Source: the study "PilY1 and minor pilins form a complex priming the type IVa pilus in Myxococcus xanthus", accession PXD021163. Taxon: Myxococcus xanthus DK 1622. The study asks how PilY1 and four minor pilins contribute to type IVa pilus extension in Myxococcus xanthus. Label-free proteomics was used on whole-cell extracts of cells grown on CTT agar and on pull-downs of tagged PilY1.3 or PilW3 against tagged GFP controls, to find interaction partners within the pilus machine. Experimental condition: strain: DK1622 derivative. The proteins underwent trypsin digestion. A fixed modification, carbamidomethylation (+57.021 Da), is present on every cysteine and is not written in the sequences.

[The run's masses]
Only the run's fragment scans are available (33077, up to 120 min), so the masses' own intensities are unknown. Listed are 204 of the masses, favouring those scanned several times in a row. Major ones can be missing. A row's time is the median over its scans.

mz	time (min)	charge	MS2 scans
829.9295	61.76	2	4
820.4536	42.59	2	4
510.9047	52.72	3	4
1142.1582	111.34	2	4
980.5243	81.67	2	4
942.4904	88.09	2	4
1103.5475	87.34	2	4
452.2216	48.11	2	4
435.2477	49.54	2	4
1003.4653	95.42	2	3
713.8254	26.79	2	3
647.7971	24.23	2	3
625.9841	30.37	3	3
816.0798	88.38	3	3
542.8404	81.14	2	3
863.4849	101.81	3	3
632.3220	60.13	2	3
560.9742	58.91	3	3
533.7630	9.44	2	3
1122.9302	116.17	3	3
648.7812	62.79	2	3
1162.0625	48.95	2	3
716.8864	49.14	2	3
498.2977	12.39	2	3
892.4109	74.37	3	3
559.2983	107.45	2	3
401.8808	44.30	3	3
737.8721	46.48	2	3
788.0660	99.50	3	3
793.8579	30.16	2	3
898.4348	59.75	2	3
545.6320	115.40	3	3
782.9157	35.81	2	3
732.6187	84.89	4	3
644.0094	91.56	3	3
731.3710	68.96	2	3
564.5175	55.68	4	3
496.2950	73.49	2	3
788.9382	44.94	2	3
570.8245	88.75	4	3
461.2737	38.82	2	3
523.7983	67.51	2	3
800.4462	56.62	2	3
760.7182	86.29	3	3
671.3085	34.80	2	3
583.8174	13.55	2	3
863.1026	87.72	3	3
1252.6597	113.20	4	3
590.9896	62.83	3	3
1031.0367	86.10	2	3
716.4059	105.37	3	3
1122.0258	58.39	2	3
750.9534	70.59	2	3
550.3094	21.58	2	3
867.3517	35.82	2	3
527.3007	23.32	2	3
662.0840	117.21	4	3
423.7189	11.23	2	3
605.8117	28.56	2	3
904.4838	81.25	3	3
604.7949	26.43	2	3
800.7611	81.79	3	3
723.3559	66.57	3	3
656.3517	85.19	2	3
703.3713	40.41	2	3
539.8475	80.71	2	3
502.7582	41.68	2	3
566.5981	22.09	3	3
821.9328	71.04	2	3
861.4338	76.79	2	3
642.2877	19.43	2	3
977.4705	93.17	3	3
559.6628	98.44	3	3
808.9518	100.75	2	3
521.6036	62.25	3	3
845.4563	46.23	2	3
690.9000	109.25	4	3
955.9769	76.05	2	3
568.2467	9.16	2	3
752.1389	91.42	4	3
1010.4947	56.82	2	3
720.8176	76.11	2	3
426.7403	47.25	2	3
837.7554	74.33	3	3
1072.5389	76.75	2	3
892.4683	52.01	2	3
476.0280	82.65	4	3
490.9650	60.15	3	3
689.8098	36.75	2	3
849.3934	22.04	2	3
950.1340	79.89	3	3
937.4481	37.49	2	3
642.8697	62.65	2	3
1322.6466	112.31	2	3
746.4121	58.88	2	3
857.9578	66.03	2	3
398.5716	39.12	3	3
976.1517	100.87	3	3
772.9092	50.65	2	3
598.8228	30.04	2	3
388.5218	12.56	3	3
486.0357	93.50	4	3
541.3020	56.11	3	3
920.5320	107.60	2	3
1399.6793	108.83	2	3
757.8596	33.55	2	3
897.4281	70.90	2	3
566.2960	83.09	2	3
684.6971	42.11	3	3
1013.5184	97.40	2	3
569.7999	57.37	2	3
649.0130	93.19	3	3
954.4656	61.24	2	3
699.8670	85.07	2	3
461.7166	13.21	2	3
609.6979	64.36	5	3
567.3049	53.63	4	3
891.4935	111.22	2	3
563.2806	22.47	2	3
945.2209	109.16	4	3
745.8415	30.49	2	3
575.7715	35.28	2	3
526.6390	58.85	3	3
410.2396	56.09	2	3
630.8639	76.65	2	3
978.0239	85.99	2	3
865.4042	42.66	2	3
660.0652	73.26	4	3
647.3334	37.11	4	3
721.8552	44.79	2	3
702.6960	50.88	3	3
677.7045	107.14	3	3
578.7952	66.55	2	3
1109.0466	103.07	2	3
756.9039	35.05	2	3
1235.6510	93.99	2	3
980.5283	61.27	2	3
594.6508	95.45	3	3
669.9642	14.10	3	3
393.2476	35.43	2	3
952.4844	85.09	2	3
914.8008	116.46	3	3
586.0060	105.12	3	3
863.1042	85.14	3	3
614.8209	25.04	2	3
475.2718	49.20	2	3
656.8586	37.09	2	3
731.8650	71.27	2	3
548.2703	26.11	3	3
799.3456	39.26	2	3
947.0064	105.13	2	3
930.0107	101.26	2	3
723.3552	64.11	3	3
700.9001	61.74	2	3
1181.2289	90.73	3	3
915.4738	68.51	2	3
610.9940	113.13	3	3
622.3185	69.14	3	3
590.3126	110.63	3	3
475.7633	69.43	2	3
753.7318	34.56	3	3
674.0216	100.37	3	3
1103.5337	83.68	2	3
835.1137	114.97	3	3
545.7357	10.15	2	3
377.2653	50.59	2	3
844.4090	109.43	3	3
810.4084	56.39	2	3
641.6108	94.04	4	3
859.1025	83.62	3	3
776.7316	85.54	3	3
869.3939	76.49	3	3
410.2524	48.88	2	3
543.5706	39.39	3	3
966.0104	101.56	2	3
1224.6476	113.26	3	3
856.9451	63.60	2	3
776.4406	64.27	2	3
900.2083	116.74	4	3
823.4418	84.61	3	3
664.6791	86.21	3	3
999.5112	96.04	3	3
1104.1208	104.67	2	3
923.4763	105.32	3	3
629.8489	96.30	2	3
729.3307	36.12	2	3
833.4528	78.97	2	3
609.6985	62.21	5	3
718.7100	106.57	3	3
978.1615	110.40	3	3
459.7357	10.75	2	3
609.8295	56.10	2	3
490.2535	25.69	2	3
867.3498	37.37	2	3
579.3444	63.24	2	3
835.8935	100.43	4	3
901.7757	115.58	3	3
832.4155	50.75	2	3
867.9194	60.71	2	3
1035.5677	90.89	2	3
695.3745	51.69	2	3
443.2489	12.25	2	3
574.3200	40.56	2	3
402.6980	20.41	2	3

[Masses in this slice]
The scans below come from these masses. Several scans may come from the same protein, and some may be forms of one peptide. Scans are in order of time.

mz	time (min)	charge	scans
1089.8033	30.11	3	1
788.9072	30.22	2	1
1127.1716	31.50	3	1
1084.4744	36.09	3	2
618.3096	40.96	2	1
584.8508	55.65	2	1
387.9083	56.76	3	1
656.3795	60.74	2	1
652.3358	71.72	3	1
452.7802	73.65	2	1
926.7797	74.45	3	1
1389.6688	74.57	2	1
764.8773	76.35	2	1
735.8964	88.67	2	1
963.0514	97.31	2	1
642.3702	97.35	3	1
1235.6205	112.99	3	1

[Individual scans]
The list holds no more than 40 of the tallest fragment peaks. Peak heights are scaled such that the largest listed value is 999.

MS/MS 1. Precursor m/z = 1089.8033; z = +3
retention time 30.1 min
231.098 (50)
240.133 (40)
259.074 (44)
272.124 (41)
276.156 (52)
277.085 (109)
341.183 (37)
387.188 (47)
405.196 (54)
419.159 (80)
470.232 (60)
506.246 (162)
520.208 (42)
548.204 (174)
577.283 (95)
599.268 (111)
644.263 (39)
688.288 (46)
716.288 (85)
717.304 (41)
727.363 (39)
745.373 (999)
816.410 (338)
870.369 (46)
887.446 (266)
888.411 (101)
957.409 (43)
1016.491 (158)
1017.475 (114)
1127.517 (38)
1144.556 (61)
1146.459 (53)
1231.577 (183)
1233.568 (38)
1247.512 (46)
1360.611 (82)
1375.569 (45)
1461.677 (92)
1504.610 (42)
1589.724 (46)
Match: AAEM[+15.9949]EPATAEETGAESSGATESQEAAPAATEEK (0.95)
Source protein: Lipoprotein (MXAN_4956, Q1D2L1)
What each peak is:
231.098	int. ET
240.133	int. AAP
259.074	int. EM[+15.9949]-H2O
272.124	b3
276.156	y2
277.085	int. EM[+15.9949]
341.183	int. PATA
387.188	y3-H2O
405.196	y3
419.159	b4
506.246	y4
520.208	a5
548.204	b5
577.283	y5
599.268	int. PATAEE
716.288	b7
727.363	y7-H2O
745.373	y7
816.410	y8
870.369	b9-H2O
887.446	y9
1016.491	y10
1127.517	y11-NH3
1144.556	y11
1146.459	b11
1231.577	y12
1247.512	b12
1360.611	y13
1375.569	b14
1461.677	y14
1504.610	b15
1589.724	y16

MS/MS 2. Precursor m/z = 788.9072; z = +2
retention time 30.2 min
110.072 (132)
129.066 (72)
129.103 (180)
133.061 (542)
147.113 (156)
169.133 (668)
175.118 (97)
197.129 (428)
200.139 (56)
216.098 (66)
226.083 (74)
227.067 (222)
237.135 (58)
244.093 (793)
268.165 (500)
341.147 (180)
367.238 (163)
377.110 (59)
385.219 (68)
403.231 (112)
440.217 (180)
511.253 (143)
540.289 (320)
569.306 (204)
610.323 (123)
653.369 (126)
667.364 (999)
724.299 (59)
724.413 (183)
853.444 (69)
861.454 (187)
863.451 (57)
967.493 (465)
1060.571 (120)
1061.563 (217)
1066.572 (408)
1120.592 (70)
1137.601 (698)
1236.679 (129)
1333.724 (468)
Match: DQPVAVNEALHQQK (0.99)
Source protein: Uncharacterized protein (MXAN_5175, Q1D1Z5)
What each peak is:
110.072	H immonium
129.103	y1-H2O
147.113	y1
169.133	int. PV-CO
197.129	int. PV
216.098	a2
226.083	b2-H2O
227.067	b2-NH3
244.093	b2
268.165	int. PVA
341.147	b3
367.238	int. PVAV
385.219	y3-H2O
403.231	y3
440.217	b4
511.253	b5
540.289	y4
569.306	y10(2+)
610.323	b6
653.369	y5
667.364	y12(2+)
724.413	y6
853.444	y7
967.493	y8
1066.572	y9
1120.592	y10-NH3
1137.601	y10
1236.679	y11
1333.724	y12

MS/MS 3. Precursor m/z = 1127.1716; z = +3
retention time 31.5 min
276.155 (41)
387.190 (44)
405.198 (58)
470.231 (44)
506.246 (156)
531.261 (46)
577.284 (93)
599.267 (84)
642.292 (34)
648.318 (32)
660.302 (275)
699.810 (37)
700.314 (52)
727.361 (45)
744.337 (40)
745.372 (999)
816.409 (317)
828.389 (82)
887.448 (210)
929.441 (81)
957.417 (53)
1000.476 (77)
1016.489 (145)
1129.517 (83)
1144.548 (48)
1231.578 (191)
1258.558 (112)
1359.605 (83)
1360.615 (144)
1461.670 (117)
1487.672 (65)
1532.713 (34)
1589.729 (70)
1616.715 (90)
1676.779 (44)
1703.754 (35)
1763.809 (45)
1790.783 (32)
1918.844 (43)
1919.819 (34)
Compared with scan 1, this peptide measures about 112.10 Da heavier. Shared peaks include scan 1's y8, y9, y10, y11, y12, y13, y14 and y16. Moved by the same mass: scan 1's b4 to 531.261 (b5 here), b5 to 660.302 (b6 here), b7 to 828.389 (b8 here), b11 to 1258.558 (b12 here), b12 to 1359.605 (b13 here).
Match: KAAEMEPATAEETGAESSGATESQEAAPAATEEK (0.99)
Source protein: Lipoprotein (MXAN_4956, Q1D2L1)
What each peak is:
276.155	y2
387.190	y3-H2O
405.198	y3
506.246	y4
531.261	b5
577.284	y5
599.267	int. PATAEE
642.292	b6-H2O
648.318	y6
660.302	b6
699.810	b14-H2O(2+)
700.314	b14-NH3(2+)
727.361	y7-H2O
744.337	b15(2+)
745.372	y7
816.409	y8
828.389	b8
887.448	y9
929.441	b9
1000.476	b10
1016.489	y10
1129.517	b11
1144.548	y11
1231.578	y12
1258.558	b12
1359.605	b13
1360.615	y13
1461.670	y14
1487.672	b15
1532.713	y15
1589.729	y16
1616.715	b16
1676.779	y17
1703.754	b17
1763.809	y18
1790.783	b18
1918.844	b20

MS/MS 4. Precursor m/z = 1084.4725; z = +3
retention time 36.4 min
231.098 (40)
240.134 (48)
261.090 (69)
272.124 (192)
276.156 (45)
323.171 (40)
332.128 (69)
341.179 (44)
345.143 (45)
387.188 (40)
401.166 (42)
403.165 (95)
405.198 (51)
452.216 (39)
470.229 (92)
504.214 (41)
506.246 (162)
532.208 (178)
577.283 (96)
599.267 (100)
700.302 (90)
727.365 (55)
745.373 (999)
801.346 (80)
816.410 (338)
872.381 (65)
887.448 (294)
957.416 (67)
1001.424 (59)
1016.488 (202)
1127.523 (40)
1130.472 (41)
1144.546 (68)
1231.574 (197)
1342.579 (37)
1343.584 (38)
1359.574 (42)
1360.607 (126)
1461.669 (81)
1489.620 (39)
Against scan 1, this peptide measures about 15.99 Da lighter. Shared peaks include that scan's y5, y7, y8, y9, y10, y11, y12 and y14. Shifted by that mass: scan 1's b4 to 403.165, b5 to 532.208, b7 to 700.302, b11 to 1130.472, b14 to 1359.574.
Match: AAEMEPATAEETGAESSGATESQEAAPAATEEK (0.99)
Source protein: Lipoprotein (MXAN_4956, Q1D2L1)
What each peak is:
231.098	int. ET
240.134	int. AAP
261.090	int. EM
272.124	b3
276.156	y2
332.128	int. AEM
341.179	int. PATA
345.143	int. ESQ
387.188	y3-H2O
403.165	b4
405.198	y3
504.214	a5
506.246	y4
532.208	b5
577.283	y5
599.267	int. PATAEE
700.302	b7
727.365	y7-H2O
745.373	y7
801.346	b8
816.410	y8
872.381	b9
887.448	y9
1001.424	b10
1016.488	y10
1127.523	y11-NH3
1130.472	b11
1144.546	y11
1231.574	y12
1359.574	b14
1461.669	y14

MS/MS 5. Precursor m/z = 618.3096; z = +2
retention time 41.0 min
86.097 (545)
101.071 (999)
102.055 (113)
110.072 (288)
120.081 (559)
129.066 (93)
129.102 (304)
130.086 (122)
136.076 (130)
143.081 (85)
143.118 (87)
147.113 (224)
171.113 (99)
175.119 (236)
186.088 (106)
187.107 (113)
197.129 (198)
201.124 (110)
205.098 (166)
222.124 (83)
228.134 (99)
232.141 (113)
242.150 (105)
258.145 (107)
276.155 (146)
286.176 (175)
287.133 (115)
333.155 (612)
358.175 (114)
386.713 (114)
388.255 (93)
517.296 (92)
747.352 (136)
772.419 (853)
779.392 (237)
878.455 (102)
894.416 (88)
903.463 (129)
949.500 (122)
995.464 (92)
Match: FGQMPGTEAGLK (0.99)
Source protein: DnaJ domain/tetratricopeptide repeat domain protein (MXAN_1145, Q1DD68)
What each peak is:
86.097	L/I immonium
101.071	Q immonium
102.055	E immonium
120.081	F immonium
129.066	int. AG
129.102	y1-H2O
130.086	y1-NH3
143.118	int. GL-CO
147.113	y1
171.113	int. GL
186.088	int. GQ
205.098	b2
242.150	int. AGL
333.155	b3
386.713	y8(2+)
388.255	y4
517.296	y5
772.419	y8
903.463	y9

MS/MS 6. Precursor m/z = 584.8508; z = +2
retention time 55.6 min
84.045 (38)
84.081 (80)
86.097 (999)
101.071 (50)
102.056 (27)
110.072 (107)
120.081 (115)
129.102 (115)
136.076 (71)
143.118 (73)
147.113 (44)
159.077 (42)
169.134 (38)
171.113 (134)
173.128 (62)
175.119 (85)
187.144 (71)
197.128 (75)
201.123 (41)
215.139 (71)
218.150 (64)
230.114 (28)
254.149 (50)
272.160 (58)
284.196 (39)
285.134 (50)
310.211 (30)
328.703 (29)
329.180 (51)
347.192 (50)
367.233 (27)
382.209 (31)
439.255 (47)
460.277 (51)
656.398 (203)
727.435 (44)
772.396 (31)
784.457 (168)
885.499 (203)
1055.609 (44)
Match: LGLTGAPVIEAK (0.99)
Source protein: Uncharacterized protein (MXAN_5175, Q1D1Z5)
What each peak is:
84.045	E-H2O immonium
84.081	K-NH3 immonium
86.097	L/I immonium
102.056	E immonium
129.102	y1-H2O
143.118	a2
147.113	y1
159.077	int. TG
169.134	int. PV-CO
171.113	b2
187.144	int. LT-CO
197.128	int. PV
201.123	y2-NH3
215.139	int. LT
218.150	y2
230.114	int. TGA
254.149	int. GLT-H2O
272.160	int. GLT
284.196	b3
310.211	int. PVI
328.703	y6(2+)
329.180	y3-H2O
347.192	y3
367.233	b4-H2O
439.255	int. PVIE
460.277	y4
656.398	y6
727.435	y7
784.457	y8
885.499	y9
1055.609	y11

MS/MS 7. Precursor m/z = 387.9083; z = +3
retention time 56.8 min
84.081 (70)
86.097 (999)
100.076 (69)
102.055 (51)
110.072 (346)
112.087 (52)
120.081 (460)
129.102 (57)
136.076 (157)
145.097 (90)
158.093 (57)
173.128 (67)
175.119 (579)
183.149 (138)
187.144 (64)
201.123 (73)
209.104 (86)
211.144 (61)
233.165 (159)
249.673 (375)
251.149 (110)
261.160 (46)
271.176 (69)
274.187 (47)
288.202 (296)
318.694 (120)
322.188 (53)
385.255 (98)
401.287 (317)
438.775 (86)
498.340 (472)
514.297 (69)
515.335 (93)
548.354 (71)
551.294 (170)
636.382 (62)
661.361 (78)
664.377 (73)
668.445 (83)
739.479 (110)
Match: ATLHAGLPLLR (0.99)
Source protein: Uncharacterized protein (MXAN_5175, Q1D1Z5)
What each peak is:
86.097	L/I immonium
110.072	H immonium
112.087	R-NH3 immonium
145.097	a2
158.093	y1-NH3
175.119	y1
183.149	int. LP-CO
209.104	int. HA
211.144	int. LP
249.673	y4(2+)
251.149	int. LH
271.176	y2-NH3
288.202	y2
322.188	int. LHA
401.287	y3
438.775	y8(2+)
498.340	y4
551.294	b6
636.382	a7
664.377	b7
668.445	y6
739.479	y7

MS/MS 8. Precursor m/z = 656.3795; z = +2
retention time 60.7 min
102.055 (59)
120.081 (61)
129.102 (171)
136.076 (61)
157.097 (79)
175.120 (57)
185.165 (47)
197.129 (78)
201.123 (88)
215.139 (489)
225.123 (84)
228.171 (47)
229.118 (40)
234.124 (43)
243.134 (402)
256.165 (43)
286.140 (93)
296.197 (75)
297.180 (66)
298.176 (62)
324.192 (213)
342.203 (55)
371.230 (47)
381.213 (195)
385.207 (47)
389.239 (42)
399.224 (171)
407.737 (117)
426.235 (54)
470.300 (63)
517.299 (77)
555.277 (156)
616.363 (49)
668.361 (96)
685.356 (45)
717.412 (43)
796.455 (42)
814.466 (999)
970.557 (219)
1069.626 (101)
Match: ELVGVPTVQEIK (0.99)
Source protein: Uncharacterized protein (MXAN_3776, Q1D5W5)
What each peak is:
102.055	a1
129.102	y1-H2O
157.097	int. VG
197.129	int. VP
201.123	int. TV
215.139	a2
225.123	b2-H2O
243.134	b2
256.165	int. VGV
298.176	int. VPT
324.192	b3-H2O
342.203	b3
371.230	y3-H2O
381.213	b4-H2O
389.239	y3
399.224	b4
407.737	y7(2+)
426.235	int. PTVQ
517.299	y4
555.277	int. PTVQE
616.363	y5
668.361	int. PTVQEI
717.412	y6
796.455	y7-H2O
814.466	y7
970.557	y9
1069.626	y10

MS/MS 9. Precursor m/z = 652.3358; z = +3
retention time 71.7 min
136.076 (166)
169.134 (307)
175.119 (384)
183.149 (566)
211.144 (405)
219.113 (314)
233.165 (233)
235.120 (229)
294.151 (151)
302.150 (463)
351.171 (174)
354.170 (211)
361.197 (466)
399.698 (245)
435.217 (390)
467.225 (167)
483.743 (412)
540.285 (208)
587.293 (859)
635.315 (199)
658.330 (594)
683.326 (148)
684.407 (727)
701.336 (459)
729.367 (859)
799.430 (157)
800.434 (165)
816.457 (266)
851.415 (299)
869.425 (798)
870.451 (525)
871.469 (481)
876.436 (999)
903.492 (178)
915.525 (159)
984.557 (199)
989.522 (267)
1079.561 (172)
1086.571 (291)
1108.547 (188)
Match: HPHSELPAPLFAAPEWR (0.99)
Source protein: Uncharacterized protein (MXAN_5175, Q1D1Z5)
What each peak is:
175.119	y1
183.149	int. LP-CO
211.144	int. LP
219.113	int. FA
235.120	b2
294.151	y4(2+)
351.171	b6(2+)
354.170	b3-H2O
361.197	y2
399.698	b7(2+)
435.217	b8(2+)
467.225	int. HSEL
483.743	b9(2+)
540.285	b10(2+)
587.293	y4
658.330	y5
683.326	b6-H2O
701.336	b6
729.367	y6
851.415	b8-H2O
869.425	b8
876.436	y7
989.522	y8
1079.561	b10
1086.571	y9

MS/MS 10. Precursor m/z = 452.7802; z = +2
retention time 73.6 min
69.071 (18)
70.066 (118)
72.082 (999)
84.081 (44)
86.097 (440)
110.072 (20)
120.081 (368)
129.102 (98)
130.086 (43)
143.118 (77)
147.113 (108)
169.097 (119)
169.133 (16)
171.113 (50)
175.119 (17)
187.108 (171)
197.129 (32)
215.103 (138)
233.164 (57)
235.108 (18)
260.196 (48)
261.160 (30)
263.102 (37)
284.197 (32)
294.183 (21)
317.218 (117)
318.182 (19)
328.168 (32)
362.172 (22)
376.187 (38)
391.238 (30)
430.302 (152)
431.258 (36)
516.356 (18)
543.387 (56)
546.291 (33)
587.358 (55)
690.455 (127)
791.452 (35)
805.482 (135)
Match: VDFILGIK (0.99)
Source protein: Uncharacterized protein (MXAN_5175, Q1D1Z5)
What each peak is:
72.082	V immonium
84.081	K-NH3 immonium
86.097	L/I immonium
120.081	F immonium
129.102	y1-H2O
130.086	y1-NH3
143.118	int. LG-CO
147.113	y1
171.113	int. LG
187.108	a2
215.103	b2
233.164	int. FI-CO
235.108	int. DF-CO
260.196	y2
261.160	int. FI
263.102	int. DF
284.197	int. ILG
317.218	y3
362.172	b3
376.187	int. DFI
430.302	y4
543.387	y5
690.455	y6
805.482	y7

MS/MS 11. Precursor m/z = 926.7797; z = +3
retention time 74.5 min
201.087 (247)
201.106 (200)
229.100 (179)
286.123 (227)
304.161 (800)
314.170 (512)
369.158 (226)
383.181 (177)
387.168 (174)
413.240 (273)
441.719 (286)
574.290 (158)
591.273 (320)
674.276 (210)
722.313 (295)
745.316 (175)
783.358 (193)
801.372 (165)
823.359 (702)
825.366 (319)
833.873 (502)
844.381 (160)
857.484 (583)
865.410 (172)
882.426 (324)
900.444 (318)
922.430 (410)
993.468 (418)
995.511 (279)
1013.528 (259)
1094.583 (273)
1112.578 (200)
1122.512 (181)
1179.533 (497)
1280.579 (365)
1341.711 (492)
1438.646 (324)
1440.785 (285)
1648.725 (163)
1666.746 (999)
Match: QQIEGGTSVLVPMGTTGEAVTMTADER (0.99)
Source protein: 4-hydroxy-tetrahydrodipicolinate synthase (dapA, Q1CZV8)
What each peak is:
201.087	int. EA
201.106	int. PM-CO
229.100	int. PM
286.123	int. PMG
304.161	y2
387.168	int. PMGT
591.273	y5
722.313	y6
783.358	b8-H2O
801.372	b8
823.359	y7
825.366	y16-NH3(2+)
833.873	y16(2+)
882.426	b9-H2O
900.444	b9
922.430	y8
993.468	y9
995.511	b10-H2O
1013.528	b10
1094.583	b11-H2O
1122.512	y10
1179.533	y11
1280.579	y12
1438.646	y14
1648.725	y16-H2O
1666.746	y16

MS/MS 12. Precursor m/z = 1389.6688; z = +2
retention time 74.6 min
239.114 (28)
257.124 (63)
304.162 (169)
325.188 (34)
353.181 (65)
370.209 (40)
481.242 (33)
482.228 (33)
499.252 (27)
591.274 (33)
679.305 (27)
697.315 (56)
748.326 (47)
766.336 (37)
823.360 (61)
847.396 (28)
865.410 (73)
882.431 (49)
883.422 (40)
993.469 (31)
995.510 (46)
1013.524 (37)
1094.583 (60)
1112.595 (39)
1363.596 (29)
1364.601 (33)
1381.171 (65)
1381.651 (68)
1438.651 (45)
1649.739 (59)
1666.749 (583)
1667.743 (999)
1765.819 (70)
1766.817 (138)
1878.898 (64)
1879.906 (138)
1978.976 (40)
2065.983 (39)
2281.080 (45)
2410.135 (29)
The same neutral mass as scan 11, in a different charge state and at about the same time. Recurring here: that scan's b10, y2, y5, y7, y9, y14 and y16.
Match: QQIEGGTSVLVPMGTTGEAVTMTADER (0.90)
Source protein: 4-hydroxy-tetrahydrodipicolinate synthase (dapA, Q1CZV8)
What each peak is:
239.114	b2-H2O
257.124	b2
304.162	y2
353.181	b3-NH3
370.209	b3
481.242	b4-H2O
482.228	b4-NH3
499.252	b4
591.274	y5
697.315	b7-NH3
823.360	y7
882.431	b9-H2O
993.469	y9
995.510	b10-H2O
1013.524	b10
1094.583	b11-H2O
1112.595	b11
1364.601	y13-NH3
1381.171	prec-NH3(2+)
1438.651	y14
1666.749	y16
1667.743	y16 M+1
1765.819	y17
1766.817	y17 M+1
1878.898	y18
1879.906	y18 M+1

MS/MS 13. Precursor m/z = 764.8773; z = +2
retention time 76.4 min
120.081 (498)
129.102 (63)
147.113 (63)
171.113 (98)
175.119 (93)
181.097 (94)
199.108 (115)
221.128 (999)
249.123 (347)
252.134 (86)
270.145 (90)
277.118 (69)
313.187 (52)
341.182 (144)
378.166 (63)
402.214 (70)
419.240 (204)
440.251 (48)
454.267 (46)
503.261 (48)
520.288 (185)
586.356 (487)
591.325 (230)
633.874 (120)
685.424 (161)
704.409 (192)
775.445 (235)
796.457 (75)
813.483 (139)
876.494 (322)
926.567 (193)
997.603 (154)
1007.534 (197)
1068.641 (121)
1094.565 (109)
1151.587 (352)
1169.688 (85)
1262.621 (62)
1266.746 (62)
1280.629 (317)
Match: TFEGSMTALATPFR (0.99)
Source protein: 4-hydroxy-tetrahydrodipicolinate synthase (dapA, Q1CZV8)
What each peak is:
120.081	F immonium
171.113	int. TP-CO
175.119	y1
181.097	int. TP-H2O
199.108	int. TP
221.128	a2
249.123	b2
252.134	int. ATP-H2O
270.145	int. ATP
277.118	int. FE
378.166	b3
402.214	y3-NH3
419.240	y3
503.261	y4-NH3
520.288	y4
591.325	y5
704.409	y6
775.445	y7
876.494	y8
1007.534	y9
1094.565	y10
1151.587	y11
1262.621	y12-H2O
1280.629	y12
Another precursor seems to contribute: GGFPTAALQVPTGALK (2+, m/z 764.43): y1 147.113, y6 586.356, y7 685.424, y8 813.483, y9 926.567, y10 997.603, y11 1068.641, y12 1169.688, y13 1266.746

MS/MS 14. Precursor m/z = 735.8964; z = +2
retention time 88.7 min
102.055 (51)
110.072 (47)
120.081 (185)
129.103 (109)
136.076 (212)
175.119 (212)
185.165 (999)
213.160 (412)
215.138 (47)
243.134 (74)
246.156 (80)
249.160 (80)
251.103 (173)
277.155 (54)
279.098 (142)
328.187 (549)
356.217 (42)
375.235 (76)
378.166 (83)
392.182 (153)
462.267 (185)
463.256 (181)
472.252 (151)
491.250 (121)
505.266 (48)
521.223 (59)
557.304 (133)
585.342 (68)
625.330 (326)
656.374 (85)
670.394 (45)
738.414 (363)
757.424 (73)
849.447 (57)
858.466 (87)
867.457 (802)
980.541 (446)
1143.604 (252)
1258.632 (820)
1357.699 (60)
Match: LVDYIELYSSLR (0.99)
Source protein: Uncharacterized protein (MXAN_3776, Q1D5W5)
What each peak is:
102.055	E immonium
136.076	Y immonium
175.119	y1
185.165	a2
213.160	b2
215.138	int. IE-CO
243.134	int. IE
249.160	int. YI-CO
251.103	int. YS
277.155	int. YI
279.098	int. DY
328.187	b3
356.217	int. IEL
375.235	y3
378.166	int. VDY
392.182	int. DYI
462.267	y4
463.256	a4
491.250	b4
521.223	int. DYIE
625.330	y5
738.414	y6
849.447	y7-H2O
867.457	y7
980.541	y8
1143.604	y9
1258.632	y10
1357.699	y11

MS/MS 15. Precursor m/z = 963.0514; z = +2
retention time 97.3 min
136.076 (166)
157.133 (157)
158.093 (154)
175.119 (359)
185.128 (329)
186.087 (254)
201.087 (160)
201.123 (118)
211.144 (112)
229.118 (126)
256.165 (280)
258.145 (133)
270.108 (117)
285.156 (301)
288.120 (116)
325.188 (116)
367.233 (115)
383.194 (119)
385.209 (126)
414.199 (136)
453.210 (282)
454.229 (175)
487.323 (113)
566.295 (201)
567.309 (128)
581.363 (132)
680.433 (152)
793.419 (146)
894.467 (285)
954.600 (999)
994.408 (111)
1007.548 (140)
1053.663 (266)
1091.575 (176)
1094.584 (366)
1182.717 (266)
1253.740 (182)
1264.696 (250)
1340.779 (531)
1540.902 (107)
Match: ALAESISAEVPLSGLLVQK (0.99)
Source protein: DnaJ domain/tetratricopeptide repeat domain protein (MXAN_1145, Q1DD68)
What each peak is:
157.133	a2
185.128	b2
201.087	int. AE
201.123	int. SI
211.144	int. PL
229.118	int. EV
256.165	b3
258.145	y2-NH3
270.108	int. AES-H2O
288.120	int. AES
385.209	b4
454.229	b5-H2O
487.323	y4
567.309	b6-H2O
581.363	int. PLSGLL
954.600	y9
1053.663	y10
1182.717	y11
1253.740	y12
1340.779	y13
1540.902	y15

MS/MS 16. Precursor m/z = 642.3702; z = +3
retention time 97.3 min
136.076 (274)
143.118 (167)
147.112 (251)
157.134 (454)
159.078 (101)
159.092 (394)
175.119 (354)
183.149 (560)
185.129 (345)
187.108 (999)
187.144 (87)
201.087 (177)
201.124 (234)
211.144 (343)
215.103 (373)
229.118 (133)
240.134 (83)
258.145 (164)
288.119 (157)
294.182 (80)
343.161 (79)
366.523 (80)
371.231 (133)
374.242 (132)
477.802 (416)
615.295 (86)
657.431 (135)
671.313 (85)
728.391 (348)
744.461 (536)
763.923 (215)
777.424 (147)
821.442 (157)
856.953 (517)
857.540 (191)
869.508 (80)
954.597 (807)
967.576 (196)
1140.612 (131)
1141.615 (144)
Match: ALAESISAEVPLSGLLVQK (0.90)
Source protein: DnaJ domain/tetratricopeptide repeat domain protein (MXAN_1145, Q1DD68)
What each peak is:
147.112	y1
157.134	a2
185.129	b2
258.145	y2-NH3
288.119	int. AES
371.231	int. LSGL
374.242	y3
477.802	y9(2+)
657.431	y6
744.461	y7
857.540	y8
954.597	y9

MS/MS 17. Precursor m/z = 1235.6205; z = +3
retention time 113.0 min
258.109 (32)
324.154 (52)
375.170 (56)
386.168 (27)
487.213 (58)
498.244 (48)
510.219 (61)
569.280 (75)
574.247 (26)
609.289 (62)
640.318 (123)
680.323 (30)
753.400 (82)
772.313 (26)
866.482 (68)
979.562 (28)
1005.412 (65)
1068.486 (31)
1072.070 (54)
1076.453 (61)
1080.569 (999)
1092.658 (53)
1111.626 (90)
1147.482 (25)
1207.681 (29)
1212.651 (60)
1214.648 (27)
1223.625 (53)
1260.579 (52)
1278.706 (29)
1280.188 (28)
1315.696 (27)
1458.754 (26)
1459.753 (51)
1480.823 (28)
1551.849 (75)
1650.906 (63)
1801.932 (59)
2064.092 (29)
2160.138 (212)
Match: DAAQTSSESGAAAIEGVPPEADVATTADLLLLAAHEGR (0.90)
Source protein: Uncharacterized protein (MXAN_5175, Q1D1Z5)
What each peak is:
258.109	b3
324.154	int. PPE
386.168	b4
487.213	b5
498.244	y4
510.219	int. PPEAD
569.280	y5
574.247	b6
609.289	int. PPEADV
640.318	y6
753.400	y7
772.313	b8-H2O
866.482	y8
979.562	y9
1005.412	b11
1072.070	y21-NH3(2+)
1076.453	b12
1080.569	y21(2+)
1092.658	y10
1147.482	b13
1207.681	y11
1260.579	b14
1278.706	y12
1480.823	y14
1551.849	y15
1650.906	y16
2160.138	y21

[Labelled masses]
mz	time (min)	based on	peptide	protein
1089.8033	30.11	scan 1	AAEM[+15.9949]EPATAEETGAESSGATESQEAAPAATEEK	Lipoprotein (Q1D2L1)
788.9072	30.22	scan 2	DQPVAVNEALHQQK	Uncharacterized protein (Q1D1Z5)
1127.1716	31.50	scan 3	KAAEMEPATAEETGAESSGATESQEAAPAATEEK	Lipoprotein (Q1D2L1)
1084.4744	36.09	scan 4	AAEMEPATAEETGAESSGATESQEAAPAATEEK	Lipoprotein (Q1D2L1)
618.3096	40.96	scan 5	FGQMPGTEAGLK	DnaJ domain/tetratricopeptide repeat domain protein (Q1DD68)
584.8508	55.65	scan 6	LGLTGAPVIEAK	Uncharacterized protein (Q1D1Z5)
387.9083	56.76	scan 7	ATLHAGLPLLR	Uncharacterized protein (Q1D1Z5)
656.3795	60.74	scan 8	ELVGVPTVQEIK	Uncharacterized protein (Q1D5W5)
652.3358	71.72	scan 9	HPHSELPAPLFAAPEWR	Uncharacterized protein (Q1D1Z5)
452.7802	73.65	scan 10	VDFILGIK	Uncharacterized protein (Q1D1Z5)
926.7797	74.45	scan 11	QQIEGGTSVLVPMGTTGEAVTMTADER	dapA
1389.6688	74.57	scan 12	QQIEGGTSVLVPMGTTGEAVTMTADER	dapA
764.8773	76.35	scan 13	TFEGSMTALATPFR	dapA
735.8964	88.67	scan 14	LVDYIELYSSLR	Uncharacterized protein (Q1D5W5)
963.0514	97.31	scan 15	ALAESISAEVPLSGLLVQK	DnaJ domain/tetratricopeptide repeat domain protein (Q1DD68)
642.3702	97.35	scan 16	ALAESISAEVPLSGLLVQK	DnaJ domain/tetratricopeptide repeat domain protein (Q1DD68)
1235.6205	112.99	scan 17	DAAQTSSESGAAAIEGVPPEADVATTADLLLLAAHEGR	Uncharacterized protein (Q1D1Z5)

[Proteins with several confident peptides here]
- Scans 1, 3 and 4: 2 peptides of Lipoprotein (MXAN_4956, Q1D2L1). These scans cover residues 45-78 of its 100 residues.
- Scans 2, 6, 7, 9, 10 and 17: 6 peptides of Uncharacterized protein (MXAN_5175, Q1D1Z5). These scans cover residues 151-188, 409-416, 427-443, 490-503, 509-519 and 687-698 of its 713 residues.
- Scans 5, 15 and 16: 2 peptides of DnaJ domain/tetratricopeptide repeat domain protein (MXAN_1145, Q1DD68). These scans cover residues 85-103 and 180-191 of its 513 residues.
- Scans 8 and 14: 2 peptides of Uncharacterized protein (MXAN_3776, Q1D5W5). These scans cover residues 81-92 and 141-152 of its 215 residues.
- Scans 11, 12 and 13: 2 peptides of 4-hydroxy-tetrahydrodipicolinate synthase (dapA, Q1CZV8). These scans cover residues 3-16 and 31-57 of its 295 residues.